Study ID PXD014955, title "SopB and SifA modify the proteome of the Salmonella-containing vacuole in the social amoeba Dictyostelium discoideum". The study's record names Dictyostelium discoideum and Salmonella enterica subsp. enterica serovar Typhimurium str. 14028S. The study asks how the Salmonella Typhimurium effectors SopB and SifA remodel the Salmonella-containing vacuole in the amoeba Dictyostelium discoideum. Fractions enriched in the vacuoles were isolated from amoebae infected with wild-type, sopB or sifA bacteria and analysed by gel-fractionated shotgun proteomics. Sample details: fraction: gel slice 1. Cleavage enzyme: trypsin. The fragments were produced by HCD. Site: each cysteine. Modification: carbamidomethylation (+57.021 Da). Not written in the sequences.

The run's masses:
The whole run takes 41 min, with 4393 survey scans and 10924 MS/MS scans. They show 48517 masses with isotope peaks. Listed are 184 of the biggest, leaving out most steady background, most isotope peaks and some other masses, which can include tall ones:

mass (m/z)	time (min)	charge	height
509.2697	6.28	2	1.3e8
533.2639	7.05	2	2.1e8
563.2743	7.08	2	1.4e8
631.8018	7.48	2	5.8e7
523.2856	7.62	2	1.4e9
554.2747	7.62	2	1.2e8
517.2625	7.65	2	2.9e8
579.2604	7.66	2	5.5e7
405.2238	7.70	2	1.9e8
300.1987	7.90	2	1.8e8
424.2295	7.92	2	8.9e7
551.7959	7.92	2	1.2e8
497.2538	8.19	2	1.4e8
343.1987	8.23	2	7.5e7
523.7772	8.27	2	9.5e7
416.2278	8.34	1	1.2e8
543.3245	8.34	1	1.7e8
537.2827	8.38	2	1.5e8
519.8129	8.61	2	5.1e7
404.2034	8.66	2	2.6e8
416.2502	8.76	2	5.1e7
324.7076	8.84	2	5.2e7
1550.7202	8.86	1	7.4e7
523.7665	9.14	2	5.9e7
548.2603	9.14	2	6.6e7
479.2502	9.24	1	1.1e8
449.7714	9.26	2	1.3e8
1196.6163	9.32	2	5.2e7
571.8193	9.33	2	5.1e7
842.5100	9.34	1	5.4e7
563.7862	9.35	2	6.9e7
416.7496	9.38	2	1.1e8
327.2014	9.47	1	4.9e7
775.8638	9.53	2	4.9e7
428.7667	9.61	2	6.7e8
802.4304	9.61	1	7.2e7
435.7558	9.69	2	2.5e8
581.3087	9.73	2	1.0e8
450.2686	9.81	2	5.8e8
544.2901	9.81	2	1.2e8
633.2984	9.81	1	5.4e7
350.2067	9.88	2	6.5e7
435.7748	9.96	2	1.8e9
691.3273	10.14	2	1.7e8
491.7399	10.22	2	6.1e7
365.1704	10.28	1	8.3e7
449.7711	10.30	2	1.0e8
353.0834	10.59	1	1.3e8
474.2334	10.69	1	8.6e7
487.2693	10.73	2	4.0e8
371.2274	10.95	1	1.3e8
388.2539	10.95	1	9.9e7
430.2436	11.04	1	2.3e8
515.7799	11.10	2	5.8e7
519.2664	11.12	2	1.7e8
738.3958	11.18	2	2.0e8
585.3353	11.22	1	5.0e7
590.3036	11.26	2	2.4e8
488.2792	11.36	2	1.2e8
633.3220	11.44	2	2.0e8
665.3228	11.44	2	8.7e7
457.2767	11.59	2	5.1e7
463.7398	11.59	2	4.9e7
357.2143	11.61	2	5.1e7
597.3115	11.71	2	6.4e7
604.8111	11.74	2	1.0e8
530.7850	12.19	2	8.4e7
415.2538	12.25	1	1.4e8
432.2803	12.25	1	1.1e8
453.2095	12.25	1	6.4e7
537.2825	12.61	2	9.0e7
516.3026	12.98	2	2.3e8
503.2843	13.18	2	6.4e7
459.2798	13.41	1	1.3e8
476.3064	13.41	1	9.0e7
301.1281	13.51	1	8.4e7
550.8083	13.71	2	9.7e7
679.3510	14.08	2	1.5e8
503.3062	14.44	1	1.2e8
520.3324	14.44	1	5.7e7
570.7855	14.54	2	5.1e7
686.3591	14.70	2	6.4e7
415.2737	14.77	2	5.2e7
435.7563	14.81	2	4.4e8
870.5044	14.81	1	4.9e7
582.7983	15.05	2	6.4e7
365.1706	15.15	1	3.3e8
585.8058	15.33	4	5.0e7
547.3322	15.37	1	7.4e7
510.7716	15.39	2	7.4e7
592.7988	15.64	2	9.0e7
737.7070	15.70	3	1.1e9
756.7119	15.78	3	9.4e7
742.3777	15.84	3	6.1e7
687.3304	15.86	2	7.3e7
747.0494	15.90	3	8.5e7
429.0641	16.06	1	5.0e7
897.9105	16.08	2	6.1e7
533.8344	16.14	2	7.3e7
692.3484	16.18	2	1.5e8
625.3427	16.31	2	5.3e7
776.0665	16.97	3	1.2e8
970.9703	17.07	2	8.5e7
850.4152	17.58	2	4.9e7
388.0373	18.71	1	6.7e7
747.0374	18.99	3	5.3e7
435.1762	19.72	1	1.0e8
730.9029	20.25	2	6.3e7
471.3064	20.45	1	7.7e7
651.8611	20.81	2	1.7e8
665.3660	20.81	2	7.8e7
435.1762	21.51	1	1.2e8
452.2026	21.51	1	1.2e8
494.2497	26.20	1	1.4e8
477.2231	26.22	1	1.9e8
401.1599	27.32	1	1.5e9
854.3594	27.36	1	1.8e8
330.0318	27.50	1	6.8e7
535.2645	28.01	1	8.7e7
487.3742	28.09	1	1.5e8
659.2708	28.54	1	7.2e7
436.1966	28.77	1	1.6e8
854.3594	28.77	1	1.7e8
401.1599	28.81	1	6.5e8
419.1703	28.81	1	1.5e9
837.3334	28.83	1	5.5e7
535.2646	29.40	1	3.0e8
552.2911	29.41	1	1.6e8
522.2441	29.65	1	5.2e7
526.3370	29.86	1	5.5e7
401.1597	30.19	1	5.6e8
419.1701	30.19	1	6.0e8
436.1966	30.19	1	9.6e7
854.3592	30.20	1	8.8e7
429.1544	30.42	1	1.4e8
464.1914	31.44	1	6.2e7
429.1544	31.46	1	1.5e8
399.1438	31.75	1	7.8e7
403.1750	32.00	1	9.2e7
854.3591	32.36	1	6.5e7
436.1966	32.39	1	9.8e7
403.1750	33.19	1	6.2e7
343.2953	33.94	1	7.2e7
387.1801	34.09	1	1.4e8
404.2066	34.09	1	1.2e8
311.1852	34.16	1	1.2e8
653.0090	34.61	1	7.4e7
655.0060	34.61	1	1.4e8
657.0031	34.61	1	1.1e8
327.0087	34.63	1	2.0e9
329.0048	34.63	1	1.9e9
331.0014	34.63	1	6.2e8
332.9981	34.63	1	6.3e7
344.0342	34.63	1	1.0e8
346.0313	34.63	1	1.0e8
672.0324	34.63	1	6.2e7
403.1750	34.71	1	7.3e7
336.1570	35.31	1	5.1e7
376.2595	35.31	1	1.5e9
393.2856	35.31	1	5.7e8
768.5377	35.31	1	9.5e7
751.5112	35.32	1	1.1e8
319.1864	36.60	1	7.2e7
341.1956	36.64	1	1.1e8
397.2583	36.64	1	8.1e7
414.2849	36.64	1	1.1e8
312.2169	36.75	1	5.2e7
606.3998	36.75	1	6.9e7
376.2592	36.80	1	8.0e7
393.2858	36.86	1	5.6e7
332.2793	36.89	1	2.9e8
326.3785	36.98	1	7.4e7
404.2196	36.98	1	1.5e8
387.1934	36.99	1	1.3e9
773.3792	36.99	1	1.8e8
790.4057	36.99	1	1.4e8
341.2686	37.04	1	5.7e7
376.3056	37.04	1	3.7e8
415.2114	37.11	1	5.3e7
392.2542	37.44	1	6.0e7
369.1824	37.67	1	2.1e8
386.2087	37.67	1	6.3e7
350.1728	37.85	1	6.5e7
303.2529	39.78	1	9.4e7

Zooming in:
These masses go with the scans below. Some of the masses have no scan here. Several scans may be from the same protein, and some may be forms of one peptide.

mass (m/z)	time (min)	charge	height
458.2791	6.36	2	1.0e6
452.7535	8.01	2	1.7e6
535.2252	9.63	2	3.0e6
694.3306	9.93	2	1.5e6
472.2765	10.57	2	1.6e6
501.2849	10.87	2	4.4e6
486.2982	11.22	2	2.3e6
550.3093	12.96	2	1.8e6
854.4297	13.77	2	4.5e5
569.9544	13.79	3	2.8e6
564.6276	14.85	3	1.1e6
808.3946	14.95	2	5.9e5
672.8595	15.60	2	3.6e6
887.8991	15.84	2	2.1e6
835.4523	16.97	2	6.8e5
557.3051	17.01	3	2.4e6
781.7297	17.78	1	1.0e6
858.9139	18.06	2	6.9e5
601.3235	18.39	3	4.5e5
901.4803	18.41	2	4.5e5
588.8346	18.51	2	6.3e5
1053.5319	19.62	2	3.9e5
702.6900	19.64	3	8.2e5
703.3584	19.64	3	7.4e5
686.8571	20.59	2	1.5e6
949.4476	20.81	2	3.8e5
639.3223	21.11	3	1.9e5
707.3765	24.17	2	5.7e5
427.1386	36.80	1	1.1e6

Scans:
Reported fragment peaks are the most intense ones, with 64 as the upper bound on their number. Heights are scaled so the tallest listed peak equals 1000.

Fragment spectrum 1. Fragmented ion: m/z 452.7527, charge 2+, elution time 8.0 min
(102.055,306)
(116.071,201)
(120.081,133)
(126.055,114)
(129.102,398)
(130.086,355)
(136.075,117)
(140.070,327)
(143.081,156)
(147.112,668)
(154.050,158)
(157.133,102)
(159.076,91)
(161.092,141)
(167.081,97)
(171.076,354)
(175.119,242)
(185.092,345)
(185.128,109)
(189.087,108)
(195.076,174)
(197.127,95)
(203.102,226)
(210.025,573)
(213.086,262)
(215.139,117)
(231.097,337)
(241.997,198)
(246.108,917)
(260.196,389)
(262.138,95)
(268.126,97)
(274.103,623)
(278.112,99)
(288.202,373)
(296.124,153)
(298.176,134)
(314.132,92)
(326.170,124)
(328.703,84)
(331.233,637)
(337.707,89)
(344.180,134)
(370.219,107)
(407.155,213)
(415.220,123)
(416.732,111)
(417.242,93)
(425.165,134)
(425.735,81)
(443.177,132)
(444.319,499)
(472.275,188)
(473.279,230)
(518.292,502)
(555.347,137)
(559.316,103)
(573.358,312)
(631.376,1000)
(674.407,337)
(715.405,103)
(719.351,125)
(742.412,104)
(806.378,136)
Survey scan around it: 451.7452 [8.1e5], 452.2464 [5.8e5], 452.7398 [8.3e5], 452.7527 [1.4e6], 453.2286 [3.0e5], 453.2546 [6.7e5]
Likeliest peptide: ETTEIALK
Match confidence: near certain, 98%
Runners-up: none in contention
Protein: Dynein heavy chain, cytoplasmic (dhcA, P34036)
Interpreted peaks: 147.112 is y1+, 331.233 is y3+, 444.319 is y4+, 129.102 is y1-H2O+, 260.196 is y2+, 130.086 is y1-NH3+, 231.097 is b2+, 674.407 is y6+, 573.358 is y5+, 102.055 is a1+, 213.086 is b2-H2O+, 203.102 is a2+, 555.347 is y5-H2O+, 344.180 is int. TEI, 443.177 is b4-H2O+, 326.170 is int. TEI-H2O, 415.220 is int. TEIA, 314.132 is b3-H2O+, 337.707 is y6++, 328.703 is y6-H2O++

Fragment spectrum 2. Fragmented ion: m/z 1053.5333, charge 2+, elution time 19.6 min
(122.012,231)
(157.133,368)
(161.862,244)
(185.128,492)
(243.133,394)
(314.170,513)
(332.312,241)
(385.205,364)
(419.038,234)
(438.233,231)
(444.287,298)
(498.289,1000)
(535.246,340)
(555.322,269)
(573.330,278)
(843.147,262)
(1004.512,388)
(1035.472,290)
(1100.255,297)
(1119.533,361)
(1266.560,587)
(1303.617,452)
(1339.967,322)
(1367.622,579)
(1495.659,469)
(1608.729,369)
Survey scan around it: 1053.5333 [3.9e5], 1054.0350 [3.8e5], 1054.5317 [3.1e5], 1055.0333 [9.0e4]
Likeliest peptide: ALLEAIQTM[Oxidation]DGCTLEGLVR
Match confidence: near certain, 99%
Runners-up: none in contention
Protein: Dynein heavy chain, cytoplasmic (dhcA, P34036)
Interpreted peaks: 498.289 is b5+, 1266.560 is y11+, 1367.622 is y12+, 314.170 is int. LEA, 185.128 is b2+, 1495.659 is y13+, 1303.617 is y12-CH4SO+, 243.133 is int. LE, 1004.512 is y9+, 1608.729 is y14+, 157.133 is a2+, 1119.533 is y10+, 444.287 is y4+, 573.330 is y5+, 555.322 is y5-H2O+

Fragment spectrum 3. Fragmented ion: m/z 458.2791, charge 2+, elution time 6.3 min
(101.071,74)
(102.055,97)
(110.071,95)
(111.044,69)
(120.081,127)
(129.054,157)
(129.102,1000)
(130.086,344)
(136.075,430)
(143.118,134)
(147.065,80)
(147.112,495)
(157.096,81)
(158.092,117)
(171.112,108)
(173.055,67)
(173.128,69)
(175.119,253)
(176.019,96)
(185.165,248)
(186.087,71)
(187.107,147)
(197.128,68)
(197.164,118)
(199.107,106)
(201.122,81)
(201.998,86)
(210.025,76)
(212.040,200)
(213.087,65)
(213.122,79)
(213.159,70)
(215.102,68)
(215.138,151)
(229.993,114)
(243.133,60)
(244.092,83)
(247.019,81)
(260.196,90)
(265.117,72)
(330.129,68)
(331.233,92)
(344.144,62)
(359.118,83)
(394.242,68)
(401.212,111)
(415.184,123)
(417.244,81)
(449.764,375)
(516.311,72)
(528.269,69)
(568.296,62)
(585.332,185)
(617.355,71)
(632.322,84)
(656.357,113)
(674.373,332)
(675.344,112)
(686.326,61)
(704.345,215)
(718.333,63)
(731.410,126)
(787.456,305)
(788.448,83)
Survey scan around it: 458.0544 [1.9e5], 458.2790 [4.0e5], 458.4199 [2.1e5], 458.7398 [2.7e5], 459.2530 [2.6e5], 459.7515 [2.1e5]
Likeliest peptide: KIDEVALK
Match confidence: near certain, 99%
Runners-up: none in contention
Protein: Dynein heavy chain, cytoplasmic (dhcA, P34036)
Interpreted peaks: 129.102 is y1-H2O+, 147.112 is y1+, 449.764 is parent-NH3++, 130.086 is y1-NH3+, 674.373 is y6+, 787.456 is y7+, 415.184 is int. DEVA, 656.357 is b6+, 102.055 is imm. E, 331.233 is y3+, 260.196 is y2+, 344.144 is int. DEV, 568.296 is b5-NH3+

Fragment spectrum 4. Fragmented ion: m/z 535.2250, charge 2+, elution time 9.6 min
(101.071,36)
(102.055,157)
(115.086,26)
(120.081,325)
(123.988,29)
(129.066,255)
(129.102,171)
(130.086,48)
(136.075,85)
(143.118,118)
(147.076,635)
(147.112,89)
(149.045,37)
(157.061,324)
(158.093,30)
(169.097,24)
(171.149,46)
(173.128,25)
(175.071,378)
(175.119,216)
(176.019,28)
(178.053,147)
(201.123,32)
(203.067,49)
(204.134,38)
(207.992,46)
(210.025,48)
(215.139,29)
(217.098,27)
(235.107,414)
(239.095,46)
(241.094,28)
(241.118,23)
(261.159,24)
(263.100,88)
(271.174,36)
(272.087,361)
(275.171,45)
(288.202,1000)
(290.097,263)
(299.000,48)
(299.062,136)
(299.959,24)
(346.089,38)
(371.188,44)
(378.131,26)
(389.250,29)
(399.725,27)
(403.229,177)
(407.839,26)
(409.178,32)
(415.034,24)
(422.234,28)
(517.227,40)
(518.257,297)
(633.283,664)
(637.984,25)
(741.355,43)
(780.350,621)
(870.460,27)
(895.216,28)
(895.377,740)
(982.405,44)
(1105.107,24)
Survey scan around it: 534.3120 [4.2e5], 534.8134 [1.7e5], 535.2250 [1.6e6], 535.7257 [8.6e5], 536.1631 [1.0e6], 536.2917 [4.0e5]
Likeliest peptide: SSDFDDDLR
Match confidence: near certain, 99%
Runners-up: none in contention
Protein: Dynein heavy chain, cytoplasmic (dhcA, P34036)
Interpreted peaks: 288.202 is y2+, 895.377 is y7+, 633.283 is y5+, 147.076 is a2+, 780.350 is y6+, 235.107 is int. DF-CO, 175.071 is b2+, 272.087 is b3-H2O+, 120.081 is imm. F, 157.061 is b2-H2O+, 518.257 is y4+, 290.097 is b3+, 175.119 is y1+, 403.229 is y3+, 263.100 is int. DF, 203.067 is int. SD, 982.405 is y8+, 346.089 is int. DDD, 271.174 is y2-NH3+, 158.093 is y1-NH3+, 378.131 is int. DFD

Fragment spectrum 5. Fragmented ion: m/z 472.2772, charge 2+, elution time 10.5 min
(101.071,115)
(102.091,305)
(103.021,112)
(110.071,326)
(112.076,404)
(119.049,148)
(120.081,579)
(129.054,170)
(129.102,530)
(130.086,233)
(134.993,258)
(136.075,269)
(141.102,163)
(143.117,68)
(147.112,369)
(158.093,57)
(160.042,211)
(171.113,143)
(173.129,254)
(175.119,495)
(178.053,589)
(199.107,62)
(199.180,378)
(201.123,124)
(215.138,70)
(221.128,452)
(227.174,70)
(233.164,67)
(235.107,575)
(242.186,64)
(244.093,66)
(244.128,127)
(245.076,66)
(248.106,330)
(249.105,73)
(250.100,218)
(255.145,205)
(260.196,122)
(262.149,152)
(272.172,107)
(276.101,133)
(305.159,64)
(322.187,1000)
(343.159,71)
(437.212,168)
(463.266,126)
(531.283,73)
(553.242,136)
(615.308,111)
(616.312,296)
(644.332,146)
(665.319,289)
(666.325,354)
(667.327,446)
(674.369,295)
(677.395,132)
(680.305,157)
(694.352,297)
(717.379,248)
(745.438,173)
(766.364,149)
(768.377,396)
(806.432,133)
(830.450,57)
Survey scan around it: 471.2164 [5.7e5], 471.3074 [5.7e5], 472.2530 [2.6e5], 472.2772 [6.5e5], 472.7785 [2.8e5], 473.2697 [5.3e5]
Likeliest peptide: K[Formyl]IDEVALK
Match confidence: long shot, 30%
Runners-up: LLQDVDIK - long shot, 25%; [Formyl]-KIDEVALK - long shot, 5%; other - toss-up, 40%
Protein: Dynein heavy chain, cytoplasmic (dhcA, P34036), if the peptide is right
Interpreted peaks (top candidate): 129.102 is a1+, 667.327 is b6-NH3+, 147.112 is y1+, 674.369 is y6+, 130.086 is y1-NH3+, 463.266 is parent-H2O++, 260.196 is y2+, 242.186 is a2+

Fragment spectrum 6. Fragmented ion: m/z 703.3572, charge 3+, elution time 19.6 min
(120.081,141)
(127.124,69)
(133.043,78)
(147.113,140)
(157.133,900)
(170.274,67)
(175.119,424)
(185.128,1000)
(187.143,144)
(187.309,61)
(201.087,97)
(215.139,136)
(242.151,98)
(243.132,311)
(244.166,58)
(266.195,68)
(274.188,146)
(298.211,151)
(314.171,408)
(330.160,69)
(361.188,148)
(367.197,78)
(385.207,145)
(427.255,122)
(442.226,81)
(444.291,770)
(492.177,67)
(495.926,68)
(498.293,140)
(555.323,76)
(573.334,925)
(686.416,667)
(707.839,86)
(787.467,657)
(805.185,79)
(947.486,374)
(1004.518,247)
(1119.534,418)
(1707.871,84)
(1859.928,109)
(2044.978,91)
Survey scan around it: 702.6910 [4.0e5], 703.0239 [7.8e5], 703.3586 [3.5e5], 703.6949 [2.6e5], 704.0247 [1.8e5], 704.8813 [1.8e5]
Likeliest peptide: ALLEAIQTM[Oxidation]DGCTLEGLVR via the M+2 peak
Match confidence: near certain, 98%
Runners-up: none in contention
Protein: Dynein heavy chain, cytoplasmic (dhcA, P34036)
Interpreted peaks: 185.128 is b2+, 573.334 is y5+, 157.133 is a2+, 444.291 is y4+, 686.416 is y6+, 787.467 is y7+, 175.119 is y1+, 1119.534 is y10+, 314.171 is int. LEA, 947.486 is y8+, 243.132 is int. LE, 1004.518 is y9+, 298.211 is b3+, 274.188 is y2+, 187.143 is int. TL-CO, 498.293 is b5+, 215.139 is int. TL, 427.255 is b4+, 242.151 is int. IQ, 201.087 is int. EA, 442.226 is int. EAIQ, 133.043 is imm. C(cam), 555.323 is y5-H2O+, 492.177 is int. QTM[Oxidation]D

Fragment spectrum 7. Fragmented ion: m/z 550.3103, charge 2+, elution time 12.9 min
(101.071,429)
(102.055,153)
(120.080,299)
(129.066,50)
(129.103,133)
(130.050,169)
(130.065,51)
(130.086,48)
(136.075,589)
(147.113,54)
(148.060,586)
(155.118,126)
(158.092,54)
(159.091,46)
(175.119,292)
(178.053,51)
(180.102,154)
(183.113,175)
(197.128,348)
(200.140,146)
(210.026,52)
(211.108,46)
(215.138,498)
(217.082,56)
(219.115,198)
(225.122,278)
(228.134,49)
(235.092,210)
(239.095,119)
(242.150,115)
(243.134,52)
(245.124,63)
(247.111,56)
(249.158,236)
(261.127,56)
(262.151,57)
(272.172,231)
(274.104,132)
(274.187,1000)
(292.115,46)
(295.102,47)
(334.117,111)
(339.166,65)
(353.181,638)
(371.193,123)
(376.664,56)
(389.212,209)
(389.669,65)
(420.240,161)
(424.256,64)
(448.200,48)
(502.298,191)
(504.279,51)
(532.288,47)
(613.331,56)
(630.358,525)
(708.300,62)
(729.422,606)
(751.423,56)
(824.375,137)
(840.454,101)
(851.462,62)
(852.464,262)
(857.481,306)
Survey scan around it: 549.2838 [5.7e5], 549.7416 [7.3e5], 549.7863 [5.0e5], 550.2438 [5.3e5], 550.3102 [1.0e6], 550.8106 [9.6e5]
Likeliest peptide: ELQVQLDVR
Match confidence: near certain, 99%
Runners-up: none in contention
Protein: Dynein heavy chain, cytoplasmic (dhcA, P34036)
Interpreted peaks: 274.187 is y2+, 353.181 is b3-H2O+, 729.422 is y6+, 630.358 is y5+, 215.138 is a2+, 101.071 is imm. Q, 857.481 is y7+, 175.119 is y1+, 225.122 is b2-H2O+, 389.212 is y3+, 502.298 is y4+, 420.240 is y7-H2O++, 102.055 is a1+, 200.140 is int. QV-CO, 371.193 is b3+, 242.150 is int. LQ, 840.454 is y7-NH3+, 613.331 is y5-NH3+, 158.092 is y1-NH3+, 243.134 is b2+, 228.134 is int. QV

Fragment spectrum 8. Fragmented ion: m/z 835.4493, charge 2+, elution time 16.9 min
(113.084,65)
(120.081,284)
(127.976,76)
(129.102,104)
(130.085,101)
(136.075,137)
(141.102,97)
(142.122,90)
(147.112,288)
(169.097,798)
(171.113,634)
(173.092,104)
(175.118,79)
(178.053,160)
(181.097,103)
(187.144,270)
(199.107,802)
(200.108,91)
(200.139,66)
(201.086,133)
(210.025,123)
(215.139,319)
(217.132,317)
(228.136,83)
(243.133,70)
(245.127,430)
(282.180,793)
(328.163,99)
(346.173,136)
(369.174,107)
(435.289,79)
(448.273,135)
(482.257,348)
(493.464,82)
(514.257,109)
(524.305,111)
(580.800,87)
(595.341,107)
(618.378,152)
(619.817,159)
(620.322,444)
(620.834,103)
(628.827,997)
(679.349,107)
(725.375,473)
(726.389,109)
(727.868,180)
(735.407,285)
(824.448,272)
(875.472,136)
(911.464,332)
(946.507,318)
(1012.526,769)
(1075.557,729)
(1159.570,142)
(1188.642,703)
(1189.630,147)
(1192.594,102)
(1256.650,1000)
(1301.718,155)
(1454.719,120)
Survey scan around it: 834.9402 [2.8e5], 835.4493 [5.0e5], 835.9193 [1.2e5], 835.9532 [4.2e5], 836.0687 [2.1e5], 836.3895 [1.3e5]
Likeliest peptide: AEPAIIEAQEAVSTIK
Match confidence: very likely, 90%
Runners-up: none in contention
Protein: Dynein heavy chain, cytoplasmic (dhcA, P34036)
Interpreted peaks: 282.180 is int. PAI, 1075.557 is y10+, 1188.642 is y11+, 482.257 is b5+, 946.507 is y9+, 147.112 is y1+, 735.407 is y14++, 1301.718 is y12+, 618.378 is y6+, 875.472 is y8+, 448.273 is y4+, 201.086 is b2+, 524.305 is int. PAIIE, 369.174 is b4+, 595.341 is b6+, 173.092 is a2+, 129.102 is y1-H2O+, 130.085 is y1-NH3+

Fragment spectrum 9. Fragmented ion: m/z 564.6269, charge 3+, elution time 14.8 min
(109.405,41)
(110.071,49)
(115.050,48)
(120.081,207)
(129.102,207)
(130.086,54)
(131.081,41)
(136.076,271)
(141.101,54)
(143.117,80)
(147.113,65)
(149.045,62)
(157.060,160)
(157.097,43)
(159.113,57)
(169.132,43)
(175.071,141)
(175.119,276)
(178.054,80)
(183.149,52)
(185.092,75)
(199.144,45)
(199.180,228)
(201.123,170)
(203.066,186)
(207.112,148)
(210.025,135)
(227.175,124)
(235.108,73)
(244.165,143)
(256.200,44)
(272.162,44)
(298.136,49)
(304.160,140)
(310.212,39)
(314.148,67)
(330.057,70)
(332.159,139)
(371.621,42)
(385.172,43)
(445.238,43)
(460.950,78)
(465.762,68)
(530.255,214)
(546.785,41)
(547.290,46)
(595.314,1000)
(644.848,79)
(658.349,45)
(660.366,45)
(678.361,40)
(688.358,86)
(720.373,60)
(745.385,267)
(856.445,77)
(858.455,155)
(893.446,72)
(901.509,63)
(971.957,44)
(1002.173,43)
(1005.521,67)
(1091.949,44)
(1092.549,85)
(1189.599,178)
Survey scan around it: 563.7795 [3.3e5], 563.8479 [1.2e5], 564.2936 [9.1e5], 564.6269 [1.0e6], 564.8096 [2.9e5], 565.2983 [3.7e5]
Likeliest peptide: SDLSVPSFLSKPEER via the M+1 peak
Match confidence: near certain, 99%
Runners-up: none in contention
Protein: Dynein heavy chain, cytoplasmic (dhcA, P34036)
Interpreted peaks: 595.314 is y10++, 175.119 is y1+, 745.385 is y6+, 530.255 is y4+, 120.081 is imm. F, 203.066 is b2+, 1189.599 is y10+, 201.123 is int. LS, 858.455 is y7+, 207.112 is int. SF-CO, 175.071 is a2+, 304.160 is y2+, 332.159 is int. PSF, 688.358 is y12++, 1092.549 is y9+, 644.848 is y11++, 185.092 is int. PS, 235.108 is int. SF, 1005.521 is y8+, 314.148 is int. PSF-H2O, 298.136 is b3-H2O+, 547.290 is y9++ isotope, 658.349 is y5+, 660.366 is int. PSFLSK, 385.172 is b4-H2O+, 157.097 is int. PS-CO, 546.785 is y9++

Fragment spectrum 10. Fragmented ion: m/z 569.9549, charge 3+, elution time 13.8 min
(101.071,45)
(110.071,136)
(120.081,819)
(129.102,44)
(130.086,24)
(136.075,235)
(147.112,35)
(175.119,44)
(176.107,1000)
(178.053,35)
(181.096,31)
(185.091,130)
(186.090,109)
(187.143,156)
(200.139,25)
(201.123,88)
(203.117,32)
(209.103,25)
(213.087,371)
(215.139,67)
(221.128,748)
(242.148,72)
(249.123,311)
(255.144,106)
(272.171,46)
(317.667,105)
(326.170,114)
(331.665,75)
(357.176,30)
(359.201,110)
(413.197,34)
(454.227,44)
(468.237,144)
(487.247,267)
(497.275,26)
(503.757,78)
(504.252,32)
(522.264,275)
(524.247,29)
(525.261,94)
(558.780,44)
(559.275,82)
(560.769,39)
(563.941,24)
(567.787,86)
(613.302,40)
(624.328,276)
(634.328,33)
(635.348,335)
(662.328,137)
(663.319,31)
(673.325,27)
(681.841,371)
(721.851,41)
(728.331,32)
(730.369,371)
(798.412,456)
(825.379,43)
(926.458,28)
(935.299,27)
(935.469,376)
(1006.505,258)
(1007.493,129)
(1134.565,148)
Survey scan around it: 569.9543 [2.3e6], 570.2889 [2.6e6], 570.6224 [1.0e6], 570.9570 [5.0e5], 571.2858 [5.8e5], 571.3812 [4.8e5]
Likeliest peptide: FTPDIQAHYIYSPR
Match confidence: near certain, 99%
Runners-up: none in contention
Protein: Dynein heavy chain, cytoplasmic (dhcA, P34036)
Interpreted peaks: 120.081 is imm. F, 221.128 is a2+, 798.412 is y6+, 935.469 is y7+, 213.087 is int. PD, 730.369 is y12++, 681.841 is y11++, 635.348 is y5+, 249.123 is b2+, 624.328 is y10++, 522.264 is y4+, 487.247 is y12+++, 1006.505 is y8+, 136.075 is imm. Y, 1134.565 is y9+, 468.237 is y7++, 662.328 is int. PDIQAH, 110.071 is imm. H, 185.091 is int. SP, 326.170 is int. PDI, 359.201 is y3+, 255.144 is y2-NH3+, 525.261 is int. PDIQA, 567.787 is y9++, 559.275 is y9-NH3++, 503.757 is y8++, 242.148 is int. IQ, 272.171 is y2+, 101.071 is imm. Q, 558.780 is y9-H2O++, 454.227 is int. PDIQ, 175.119 is y1+, 721.851 is y12-NH3++, 504.252 is y4-H2O+, 357.176 is int. DIQ, 673.325 is y11-NH3++, 209.103 is int. AH

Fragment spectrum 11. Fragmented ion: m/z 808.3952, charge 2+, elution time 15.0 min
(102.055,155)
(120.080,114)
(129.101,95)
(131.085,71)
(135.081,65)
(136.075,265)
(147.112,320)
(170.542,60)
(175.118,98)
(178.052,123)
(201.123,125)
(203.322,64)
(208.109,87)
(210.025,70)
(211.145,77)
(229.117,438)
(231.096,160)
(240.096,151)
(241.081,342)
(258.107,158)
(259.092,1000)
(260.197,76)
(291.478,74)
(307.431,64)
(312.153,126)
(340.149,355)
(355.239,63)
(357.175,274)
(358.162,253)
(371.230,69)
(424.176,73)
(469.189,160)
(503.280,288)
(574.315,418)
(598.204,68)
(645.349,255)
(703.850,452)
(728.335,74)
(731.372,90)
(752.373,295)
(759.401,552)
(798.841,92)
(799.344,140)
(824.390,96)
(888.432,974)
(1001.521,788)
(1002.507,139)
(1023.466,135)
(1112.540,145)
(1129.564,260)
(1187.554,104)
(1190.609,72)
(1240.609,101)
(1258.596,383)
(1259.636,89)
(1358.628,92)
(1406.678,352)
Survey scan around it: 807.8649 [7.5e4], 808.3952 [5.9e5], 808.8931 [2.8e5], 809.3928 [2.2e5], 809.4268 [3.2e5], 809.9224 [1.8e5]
Likeliest peptide: EEVEQLENAANELK
Match confidence: near certain, 99%
Runners-up: none in contention
Protein: Dynein heavy chain, cytoplasmic (dhcA, P34036)
Interpreted peaks: 259.092 is b2+, 888.432 is y8+, 1001.521 is y9+, 759.401 is y7+, 229.117 is int. EV, 574.315 is y5+, 1258.596 is y11+, 340.149 is b3-H2O+, 241.081 is b2-H2O+, 147.112 is y1+, 503.280 is y4+, 357.175 is int. VEQ, 1129.564 is y10+, 645.349 is y6+, 358.162 is b3+, 469.189 is b4-H2O+, 231.096 is a2+, 258.107 is int. EQ, 102.055 is a1+, 240.096 is int. EQ-H2O, 1112.540 is y10-NH3+, 201.123 is int. EV-CO, 1240.609 is y11-H2O+, 129.101 is y1-H2O+, 260.197 is y2+, 728.335 is b6+, 371.230 is y3-H2O+

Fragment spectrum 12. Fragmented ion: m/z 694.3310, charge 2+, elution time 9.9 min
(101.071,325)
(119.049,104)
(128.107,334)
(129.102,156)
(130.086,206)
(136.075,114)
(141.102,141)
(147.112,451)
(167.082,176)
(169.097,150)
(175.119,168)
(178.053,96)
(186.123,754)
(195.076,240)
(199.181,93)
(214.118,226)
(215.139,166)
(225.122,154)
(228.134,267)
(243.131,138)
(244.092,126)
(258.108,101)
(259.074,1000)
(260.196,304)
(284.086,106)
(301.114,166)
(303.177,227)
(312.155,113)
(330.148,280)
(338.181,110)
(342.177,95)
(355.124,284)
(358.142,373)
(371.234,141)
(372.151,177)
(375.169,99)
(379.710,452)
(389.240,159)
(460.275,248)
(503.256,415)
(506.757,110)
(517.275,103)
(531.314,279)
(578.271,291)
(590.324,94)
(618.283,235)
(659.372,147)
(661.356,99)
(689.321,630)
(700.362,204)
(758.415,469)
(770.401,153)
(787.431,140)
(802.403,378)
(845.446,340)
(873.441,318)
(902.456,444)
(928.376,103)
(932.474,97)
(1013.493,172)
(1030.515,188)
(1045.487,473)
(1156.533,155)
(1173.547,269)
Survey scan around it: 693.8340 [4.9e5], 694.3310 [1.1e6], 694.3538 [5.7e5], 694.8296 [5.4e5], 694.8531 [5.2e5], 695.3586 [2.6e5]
Likeliest peptide: [Gln->pyro-Glu]-QM[Oxidation]VQDQQAAEIK
Match confidence: near certain, 99%
Runners-up: none in contention
Protein: Dynein heavy chain, cytoplasmic (dhcA, P34036)
Interpreted peaks: 259.074 is b2+, 147.112 is y1+, 902.456 is y8+, 358.142 is b3+, 101.071 is imm. Q, 260.196 is y2+, 330.148 is a3+, 531.314 is y5+, 460.275 is y4+, 195.076 is b2-CH4SO+, 130.086 is y1-NH3+, 1030.515 is y9+, 372.151 is int. QDQ, 1013.493 is y9-NH3+, 389.240 is y3+, 129.102 is y1-H2O+, 770.401 is y7-NH3+, 659.372 is y6+, 787.431 is y7+, 506.757 is y9-H2O++, 928.376 is b8+, 375.169 is int. M[Oxidation]VQ

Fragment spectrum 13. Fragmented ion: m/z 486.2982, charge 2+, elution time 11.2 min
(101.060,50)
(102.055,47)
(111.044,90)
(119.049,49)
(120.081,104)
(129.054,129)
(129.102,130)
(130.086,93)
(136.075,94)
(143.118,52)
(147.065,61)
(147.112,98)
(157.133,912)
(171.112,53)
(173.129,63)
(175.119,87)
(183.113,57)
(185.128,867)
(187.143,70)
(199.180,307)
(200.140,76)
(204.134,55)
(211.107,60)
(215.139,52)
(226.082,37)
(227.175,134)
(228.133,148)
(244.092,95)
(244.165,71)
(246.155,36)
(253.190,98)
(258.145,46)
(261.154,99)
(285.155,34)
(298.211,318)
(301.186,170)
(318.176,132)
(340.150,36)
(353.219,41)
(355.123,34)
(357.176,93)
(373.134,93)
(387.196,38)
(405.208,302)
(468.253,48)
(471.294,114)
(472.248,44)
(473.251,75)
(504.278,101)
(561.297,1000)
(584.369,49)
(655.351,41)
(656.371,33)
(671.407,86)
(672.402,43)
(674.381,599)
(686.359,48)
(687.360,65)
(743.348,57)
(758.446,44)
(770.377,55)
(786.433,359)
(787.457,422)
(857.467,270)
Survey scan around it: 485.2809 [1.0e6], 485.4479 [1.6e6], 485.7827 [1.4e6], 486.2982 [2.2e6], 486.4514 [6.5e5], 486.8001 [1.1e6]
Likeliest peptide: ALLIGVSGGGK
Match confidence: near certain, 99%
Runners-up: none in contention
Protein: Dynein heavy chain, cytoplasmic (dhcA, P34036)
Interpreted peaks: 561.297 is y7+, 157.133 is a2+, 185.128 is b2+, 674.381 is y8+, 787.457 is y9+, 298.211 is b3+, 199.180 is int. LL-CO, 405.208 is y5+, 227.175 is int. LL, 318.176 is y4+, 129.102 is y1-H2O+, 504.278 is y6+, 261.154 is y3+, 147.112 is y1+, 130.086 is y1-NH3+, 204.134 is y2+, 171.112 is int. IG, 143.118 is int. IG-CO, 387.196 is y5-H2O+, 656.371 is y8-H2O+

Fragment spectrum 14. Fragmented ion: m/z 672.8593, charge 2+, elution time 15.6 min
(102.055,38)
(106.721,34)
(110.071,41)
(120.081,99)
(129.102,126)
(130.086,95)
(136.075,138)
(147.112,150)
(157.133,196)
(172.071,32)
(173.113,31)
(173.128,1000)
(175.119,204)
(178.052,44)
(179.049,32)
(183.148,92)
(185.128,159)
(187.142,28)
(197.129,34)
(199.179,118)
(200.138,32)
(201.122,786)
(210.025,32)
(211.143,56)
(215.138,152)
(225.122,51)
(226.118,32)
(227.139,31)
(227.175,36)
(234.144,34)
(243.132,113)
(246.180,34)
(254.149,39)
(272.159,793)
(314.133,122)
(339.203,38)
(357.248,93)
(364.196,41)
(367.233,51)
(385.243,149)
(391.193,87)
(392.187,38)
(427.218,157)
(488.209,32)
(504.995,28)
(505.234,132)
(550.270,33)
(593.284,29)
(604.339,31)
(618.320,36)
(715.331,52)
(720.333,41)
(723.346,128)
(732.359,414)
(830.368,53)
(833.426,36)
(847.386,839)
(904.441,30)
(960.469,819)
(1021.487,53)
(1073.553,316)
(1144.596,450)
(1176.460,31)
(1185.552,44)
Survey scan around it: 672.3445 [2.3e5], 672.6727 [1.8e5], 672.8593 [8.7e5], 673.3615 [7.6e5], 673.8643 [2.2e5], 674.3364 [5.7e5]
Likeliest peptide: SIALLDNLNSER
Match confidence: near certain, 99%
Runners-up: none in contention
Protein: Dynein heavy chain, cytoplasmic (dhcA, P34036)
Interpreted peaks: 173.128 is a2+, 847.386 is y7+, 960.469 is y8+, 272.159 is b3+, 201.122 is b2+, 1144.596 is y10+, 732.359 is y6+, 1073.553 is y9+, 175.119 is y1+, 157.133 is int. IA-CO, 185.128 is int. IA, 385.243 is b4+, 505.234 is y4+, 199.179 is int. LL-CO, 357.248 is a4+, 391.193 is y3+, 830.368 is y7-NH3+, 715.331 is y6-NH3+, 367.233 is b4-H2O+, 254.149 is b3-H2O+, 102.055 is imm. E, 618.320 is y5+, 227.175 is int. LL, 488.209 is y4-NH3+

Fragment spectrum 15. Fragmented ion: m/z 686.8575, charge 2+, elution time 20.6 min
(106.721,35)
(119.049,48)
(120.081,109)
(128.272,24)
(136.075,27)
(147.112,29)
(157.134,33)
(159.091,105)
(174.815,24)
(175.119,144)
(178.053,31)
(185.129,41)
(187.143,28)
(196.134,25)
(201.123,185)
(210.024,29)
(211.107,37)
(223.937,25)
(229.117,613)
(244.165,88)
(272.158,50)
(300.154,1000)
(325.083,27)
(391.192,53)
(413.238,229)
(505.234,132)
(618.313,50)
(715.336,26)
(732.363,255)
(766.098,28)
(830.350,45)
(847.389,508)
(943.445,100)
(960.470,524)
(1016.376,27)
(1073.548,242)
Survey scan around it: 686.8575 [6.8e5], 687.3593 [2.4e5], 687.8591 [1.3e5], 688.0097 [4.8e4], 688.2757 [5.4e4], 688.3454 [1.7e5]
Against scan 14, the neutral mass is about 28.00 Da heavier. Recurring here: that scan's y1+, y3+, y4+, y5+, y6+, y7+, y8+ and y9+. Shifted by that mass: that scan's b2+ to 229.117, b3+ to 300.154, b4+ to 413.238.
Likeliest peptide: [Formyl]-SIALLDNLNSER
Match confidence: likely, 80%
Runners-up: S[Formyl]IALLDNLNSER - long shot, 5%
Protein: Dynein heavy chain, cytoplasmic (dhcA, P34036)
Interpreted peaks (top candidate): 300.154 is b3+, 229.117 is b2+, 960.470 is y8+, 847.389 is y7+, 732.363 is y6+, 1073.548 is y9+, 413.238 is b4+, 201.123 is a2+, 175.119 is y1+, 505.234 is y4+, 943.445 is y8-NH3+, 391.192 is y3+, 272.158 is a3+, 618.313 is y5+, 185.129 is int. IA, 211.107 is b2-H2O+, 157.134 is int. IA-CO, 715.336 is y6-NH3+

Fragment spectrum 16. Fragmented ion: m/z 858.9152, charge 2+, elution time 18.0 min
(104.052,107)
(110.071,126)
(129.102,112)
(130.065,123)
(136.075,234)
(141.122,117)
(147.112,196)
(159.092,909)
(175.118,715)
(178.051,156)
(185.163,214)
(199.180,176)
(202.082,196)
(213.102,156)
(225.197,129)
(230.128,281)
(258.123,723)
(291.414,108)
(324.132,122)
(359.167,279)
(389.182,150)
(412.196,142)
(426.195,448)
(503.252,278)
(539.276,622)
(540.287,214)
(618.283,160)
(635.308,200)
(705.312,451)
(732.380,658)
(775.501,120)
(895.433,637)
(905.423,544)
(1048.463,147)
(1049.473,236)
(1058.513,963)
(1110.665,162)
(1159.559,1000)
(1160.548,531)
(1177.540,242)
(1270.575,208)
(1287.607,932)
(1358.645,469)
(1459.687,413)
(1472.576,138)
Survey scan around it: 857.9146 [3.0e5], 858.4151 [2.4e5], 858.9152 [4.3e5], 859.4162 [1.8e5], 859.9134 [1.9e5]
Likeliest peptide: WATAQTYYSEILDR
Match confidence: near certain, 99%
Runners-up: none in contention
Protein: Dynein heavy chain, cytoplasmic (dhcA, P34036)
Interpreted peaks: 1159.559 is y9+, 1058.513 is y8+, 1287.607 is y10+, 159.092 is imm. W, 258.123 is b2+, 175.118 is y1+, 732.380 is y6+, 895.433 is y7+, 1358.645 is y11+, 1459.687 is y12+, 230.128 is a2+, 359.167 is b3+, 136.075 is imm. Y, 1270.575 is y10-NH3+, 635.308 is y10-H2O++, 412.196 is b4-H2O+

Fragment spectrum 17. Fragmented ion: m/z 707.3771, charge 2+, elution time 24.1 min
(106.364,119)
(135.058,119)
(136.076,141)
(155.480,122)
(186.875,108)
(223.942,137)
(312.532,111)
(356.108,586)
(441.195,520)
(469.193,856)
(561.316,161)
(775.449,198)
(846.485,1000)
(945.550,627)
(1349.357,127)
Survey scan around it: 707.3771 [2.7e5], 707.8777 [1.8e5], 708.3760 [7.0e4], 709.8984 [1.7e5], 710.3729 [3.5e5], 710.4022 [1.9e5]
Likeliest peptide: [Gln->pyro-Glu]-QDEIVATITALEK
Match confidence: very likely, 90%
Runners-up: none in contention
Protein: Dynein heavy chain, cytoplasmic (dhcA, P34036)
Interpreted peaks: 846.485 is y8+, 469.193 is b4+, 945.550 is y9+, 356.108 is b3+, 441.195 is a4+, 775.449 is y7+, 561.316 is y5+

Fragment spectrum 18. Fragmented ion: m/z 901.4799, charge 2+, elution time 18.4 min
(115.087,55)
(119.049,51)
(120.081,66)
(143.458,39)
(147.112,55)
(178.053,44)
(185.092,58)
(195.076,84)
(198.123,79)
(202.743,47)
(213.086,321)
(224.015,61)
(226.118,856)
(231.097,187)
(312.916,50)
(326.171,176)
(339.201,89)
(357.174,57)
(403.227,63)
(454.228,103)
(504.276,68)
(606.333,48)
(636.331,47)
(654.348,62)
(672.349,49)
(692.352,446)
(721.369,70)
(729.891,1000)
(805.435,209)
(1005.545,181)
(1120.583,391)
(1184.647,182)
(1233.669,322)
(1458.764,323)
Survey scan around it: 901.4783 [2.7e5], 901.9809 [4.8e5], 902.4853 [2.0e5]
Likeliest peptide: ETIPQLDSLLSTTQQK
Match confidence: near certain, 99%
Runners-up: none in contention
Protein: Dynein heavy chain, cytoplasmic (dhcA, P34036)
Interpreted peaks: 729.891 is y13++, 226.118 is int. PQ, 692.352 is y6+, 1120.583 is y10+, 1458.764 is y13+, 1233.669 is y11+, 213.086 is b2-H2O+, 805.435 is y7+, 231.097 is b2+, 1005.545 is y9+, 326.171 is b3-H2O+, 454.228 is int. PQLD, 339.201 is int. IPQ, 198.123 is int. PQ-CO, 721.369 is y13-NH3++, 504.276 is y4+, 403.227 is y3+, 357.174 is int. QLD, 147.112 is y1+, 672.349 is y12-H2O++

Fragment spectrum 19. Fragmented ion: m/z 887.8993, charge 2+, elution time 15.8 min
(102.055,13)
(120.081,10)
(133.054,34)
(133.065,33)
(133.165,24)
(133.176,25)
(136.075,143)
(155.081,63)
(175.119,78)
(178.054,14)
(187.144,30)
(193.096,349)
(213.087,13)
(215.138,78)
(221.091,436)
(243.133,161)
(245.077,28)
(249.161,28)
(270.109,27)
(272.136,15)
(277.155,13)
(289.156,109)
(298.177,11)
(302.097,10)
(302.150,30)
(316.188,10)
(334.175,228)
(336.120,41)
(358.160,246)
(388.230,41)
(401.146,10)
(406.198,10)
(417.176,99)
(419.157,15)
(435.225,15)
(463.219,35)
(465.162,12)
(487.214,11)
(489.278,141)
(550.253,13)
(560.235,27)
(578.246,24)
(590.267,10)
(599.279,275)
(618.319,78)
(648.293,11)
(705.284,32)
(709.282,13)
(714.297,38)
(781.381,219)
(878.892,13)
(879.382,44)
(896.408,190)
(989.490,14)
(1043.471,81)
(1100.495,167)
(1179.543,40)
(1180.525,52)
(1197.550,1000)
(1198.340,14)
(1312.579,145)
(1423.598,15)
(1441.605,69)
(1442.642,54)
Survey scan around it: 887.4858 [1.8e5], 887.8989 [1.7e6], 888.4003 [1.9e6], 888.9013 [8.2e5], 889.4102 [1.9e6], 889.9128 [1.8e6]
Likeliest peptide: GYLEDPGFDYETVNR
Match confidence: near certain, 99%
Runners-up: none in contention
Protein: Dynein heavy chain, cytoplasmic (dhcA, P34036)
Interpreted peaks: 1197.550 is y10+, 221.091 is b2+, 193.096 is a2+, 599.279 is y10++, 358.160 is int. LED, 334.175 is b3+, 781.381 is y6+, 896.408 is y7+, 1100.495 is y9+, 243.133 is int. LE, 1312.579 is y11+, 136.075 is imm. Y, 489.278 is y4+, 289.156 is y2+, 417.176 is int. DPGF, 1043.471 is y8+, 215.138 is int. LE-CO, 618.319 is y5+, 175.119 is y1+, 1441.605 is y12+, 155.081 is int. PG, 1180.525 is y10-NH3+, 879.382 is b8+, 388.230 is y3+, 1179.543 is y10-H2O+, 714.297 is b7-H2O+, 463.219 is b4+, 302.150 is int. PGF, 245.077 is int. ED, 249.161 is int. YL-CO, 560.235 is b5-H2O+, 270.109 is int. DPG, 578.246 is b5+, 272.136 is y2-NH3+, 1423.598 is y12-H2O+, 435.225 is a4+, 102.055 is imm. E, 213.087 is int. DP, 277.155 is int. YL, 878.892 is parent-H2O++, 709.282 is int. PGFDYE, 550.253 is a5+, 120.081 is imm. F, 406.198 is int. YLE, 590.267 is y10-H2O++

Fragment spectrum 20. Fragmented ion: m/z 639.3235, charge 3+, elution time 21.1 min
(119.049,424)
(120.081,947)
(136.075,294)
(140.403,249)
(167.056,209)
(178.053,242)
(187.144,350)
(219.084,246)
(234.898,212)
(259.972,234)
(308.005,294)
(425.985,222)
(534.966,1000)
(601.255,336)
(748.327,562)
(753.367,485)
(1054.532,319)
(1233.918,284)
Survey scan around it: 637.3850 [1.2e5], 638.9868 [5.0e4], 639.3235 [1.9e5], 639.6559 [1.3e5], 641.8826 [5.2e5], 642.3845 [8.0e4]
Likeliest peptide: IM[Oxidation]EPNFITSIINYDTK via the M+1 peak
Match confidence: toss-up, 50%
Runners-up: other - toss-up, 50%
Protein: Dynein heavy chain, cytoplasmic (dhcA, P34036), if the peptide is right
Interpreted peaks: 120.081 is imm. F, 748.327 is b6+, 753.367 is y6+, 601.255 is b5+, 1054.532 is y9+, 136.075 is imm. Y

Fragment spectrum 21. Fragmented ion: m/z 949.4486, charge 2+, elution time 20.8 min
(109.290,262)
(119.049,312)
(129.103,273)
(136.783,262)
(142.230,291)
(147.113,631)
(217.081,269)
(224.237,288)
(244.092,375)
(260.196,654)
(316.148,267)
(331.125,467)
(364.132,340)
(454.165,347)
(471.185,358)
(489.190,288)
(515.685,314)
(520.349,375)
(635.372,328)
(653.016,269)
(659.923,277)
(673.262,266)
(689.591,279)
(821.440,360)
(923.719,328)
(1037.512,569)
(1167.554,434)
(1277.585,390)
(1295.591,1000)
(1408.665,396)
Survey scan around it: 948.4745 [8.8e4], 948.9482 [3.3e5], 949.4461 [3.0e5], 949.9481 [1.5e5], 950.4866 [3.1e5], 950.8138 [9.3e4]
Likeliest peptide: GTSNEIEESEWDFLLK via the M+1 peak
Match confidence: near certain, 99%
Runners-up: none in contention
Protein: Dynein heavy chain, cytoplasmic (dhcA, P34036)
Interpreted peaks: 1295.591 is y10+, 260.196 is y2+, 147.113 is y1+, 1037.512 is y8+, 331.125 is int. SNE, 1408.665 is y11+, 1277.585 is y10-H2O+, 244.092 is int. NE, 520.349 is y4+, 821.440 is y6+, 471.185 is b5-H2O+, 635.372 is y5+, 489.190 is b5+, 129.103 is y1-H2O+, 217.081 is int. ES

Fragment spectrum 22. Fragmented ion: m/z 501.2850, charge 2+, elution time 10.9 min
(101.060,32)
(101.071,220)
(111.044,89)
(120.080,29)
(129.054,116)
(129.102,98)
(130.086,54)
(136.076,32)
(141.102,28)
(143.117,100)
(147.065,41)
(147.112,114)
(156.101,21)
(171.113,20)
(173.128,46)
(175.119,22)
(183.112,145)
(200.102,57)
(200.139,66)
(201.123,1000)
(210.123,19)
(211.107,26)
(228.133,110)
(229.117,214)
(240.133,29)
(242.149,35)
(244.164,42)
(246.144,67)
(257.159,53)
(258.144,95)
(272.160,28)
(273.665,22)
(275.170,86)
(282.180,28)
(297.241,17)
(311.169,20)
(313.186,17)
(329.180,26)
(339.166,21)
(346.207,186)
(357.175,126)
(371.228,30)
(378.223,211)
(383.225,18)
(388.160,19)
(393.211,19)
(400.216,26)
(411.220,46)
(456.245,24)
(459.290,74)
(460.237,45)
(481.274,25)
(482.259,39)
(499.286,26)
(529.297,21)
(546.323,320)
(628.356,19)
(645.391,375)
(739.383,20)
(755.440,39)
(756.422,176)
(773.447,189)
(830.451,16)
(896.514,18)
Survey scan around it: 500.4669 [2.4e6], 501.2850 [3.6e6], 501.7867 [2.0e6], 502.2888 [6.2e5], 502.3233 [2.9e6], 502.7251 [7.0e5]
Likeliest peptide: DLQVSLAQK
Match confidence: near certain, 99%
Runners-up: none in contention
Protein: Dynein heavy chain, cytoplasmic (dhcA, P34036)
Interpreted peaks: 201.123 is a2+, 645.391 is y6+, 546.323 is y5+, 101.071 is imm. Q, 229.117 is b2+, 378.223 is y7-H2O++, 773.447 is y7+, 346.207 is y3+, 756.422 is y7-NH3+, 357.175 is b3+, 147.112 is y1+, 228.133 is int. QV, 129.102 is y1-H2O+, 258.144 is y2-NH3+, 275.170 is y2+, 459.290 is y4+, 200.139 is int. QV-CO, 200.102 is int. AQ, 130.086 is y1-NH3+, 257.159 is y2-H2O+, 755.440 is y7-H2O+, 242.149 is int. LQ, 371.228 is int. VSLA, 272.160 is int. SLA, 400.216 is int. SLAQ, 329.180 is a3+, 211.107 is b2-H2O+, 456.245 is b4+, 273.665 is y5++, 339.166 is b3-H2O+, 529.297 is y5-NH3+, 313.186 is int. LAQ

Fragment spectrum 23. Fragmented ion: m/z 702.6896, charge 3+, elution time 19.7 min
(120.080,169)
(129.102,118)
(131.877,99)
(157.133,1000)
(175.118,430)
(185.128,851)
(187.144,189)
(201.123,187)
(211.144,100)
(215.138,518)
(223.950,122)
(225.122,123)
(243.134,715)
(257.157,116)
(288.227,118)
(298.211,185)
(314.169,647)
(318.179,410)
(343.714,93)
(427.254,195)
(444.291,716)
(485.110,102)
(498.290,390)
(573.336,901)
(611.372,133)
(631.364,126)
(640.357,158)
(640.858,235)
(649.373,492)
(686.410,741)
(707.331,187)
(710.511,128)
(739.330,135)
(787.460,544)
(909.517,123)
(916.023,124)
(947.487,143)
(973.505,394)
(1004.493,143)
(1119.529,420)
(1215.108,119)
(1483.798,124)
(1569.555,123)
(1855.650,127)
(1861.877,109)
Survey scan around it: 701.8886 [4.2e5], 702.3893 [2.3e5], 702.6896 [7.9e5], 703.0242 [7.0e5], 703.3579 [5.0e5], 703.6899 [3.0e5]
The same neutral mass as scan 2, in a different charge state and at about the same time. Recurring here: that scan's b2+, b5+, y4+, y5+ and y10+.
Likeliest peptide: ALLEAIQTM[Oxidation]DGCTLEGLVR
Match confidence: near certain, 99%
Runners-up: none in contention
Protein: Dynein heavy chain, cytoplasmic (dhcA, P34036)
Interpreted peaks: 157.133 is a2+, 573.336 is y5+, 185.128 is b2+, 686.410 is y6+, 444.291 is y4+, 243.134 is int. LE, 314.169 is int. LEA, 787.460 is y7+, 215.138 is int. TL, 175.118 is y1+, 1119.529 is y10+, 498.290 is b5+, 427.254 is b4+, 187.144 is int. TL-CO, 298.211 is b3+, 947.487 is y8+, 739.330 is y13-H2O++, 611.372 is b6+, 225.122 is int. LE-H2O, 257.157 is y2-NH3+, 343.714 is y6++

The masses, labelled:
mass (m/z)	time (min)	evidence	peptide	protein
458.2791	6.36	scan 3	KIDEVALK	dhcA
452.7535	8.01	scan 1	ETTEIALK	dhcA
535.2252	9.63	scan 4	SSDFDDDLR	dhcA
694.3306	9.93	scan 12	[Gln->pyro-Glu]-QM[Oxidation]VQDQQAAEIK	dhcA
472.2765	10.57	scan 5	K[Formyl]IDEVALK (only a guess)	dhcA, if the peptide is right
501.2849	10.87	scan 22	DLQVSLAQK	dhcA
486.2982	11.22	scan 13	ALLIGVSGGGK	dhcA
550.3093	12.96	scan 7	ELQVQLDVR	dhcA
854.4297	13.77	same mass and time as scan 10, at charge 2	FTPDIQAHYIYSPR	dhcA
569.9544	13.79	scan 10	FTPDIQAHYIYSPR	dhcA
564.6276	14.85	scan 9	SDLSVPSFLSKPEER via the M+1 peak	dhcA
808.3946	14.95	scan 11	EEVEQLENAANELK	dhcA
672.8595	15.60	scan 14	SIALLDNLNSER	dhcA
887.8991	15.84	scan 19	GYLEDPGFDYETVNR	dhcA
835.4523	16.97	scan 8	AEPAIIEAQEAVSTIK	dhcA
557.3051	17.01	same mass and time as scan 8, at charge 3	AEPAIIEAQEAVSTIK	dhcA
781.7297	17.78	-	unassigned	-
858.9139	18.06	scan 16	WATAQTYYSEILDR	dhcA
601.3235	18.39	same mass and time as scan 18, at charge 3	ETIPQLDSLLSTTQQK	dhcA
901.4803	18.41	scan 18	ETIPQLDSLLSTTQQK	dhcA
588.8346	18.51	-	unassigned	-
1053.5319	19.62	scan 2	ALLEAIQTM[Oxidation]DGCTLEGLVR	dhcA
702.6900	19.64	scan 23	ALLEAIQTM[Oxidation]DGCTLEGLVR	dhcA
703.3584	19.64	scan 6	ALLEAIQTM[Oxidation]DGCTLEGLVR via the M+2 peak	dhcA
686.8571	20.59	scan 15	[Formyl]-SIALLDNLNSER (site uncertain)	dhcA
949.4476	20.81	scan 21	GTSNEIEESEWDFLLK via the M+1 peak	dhcA
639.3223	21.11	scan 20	IM[Oxidation]EPNFITSIINYDTK via the M+1 peak (only a guess)	dhcA, if the peptide is right
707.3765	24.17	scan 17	[Gln->pyro-Glu]-QDEIVATITALEK	dhcA
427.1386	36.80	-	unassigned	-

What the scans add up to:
- Scans 1, 2, 3, 4, 6, 7, 8, 9, 10, 11, 12, 13, 14, 15, 16, 17, 18, 19, 21, 22 and 23: 18 peptides of Dynein heavy chain, cytoplasmic (dhcA, P34036). These scans cover residues 2864-2877, 2885-2903, 2929-2936, 3012-3022, 3048-3056, 3301-3309, 3326-3337, 3343-3351, 3369-3384, 3455-3469, 3480-3493, 3499-3512, 3515-3527, 3560-3571, 3630-3644, 3861-3868, 3978-3993 and 4003-4018 of its 4730 residues. Scans 5 and 20 may belong here too.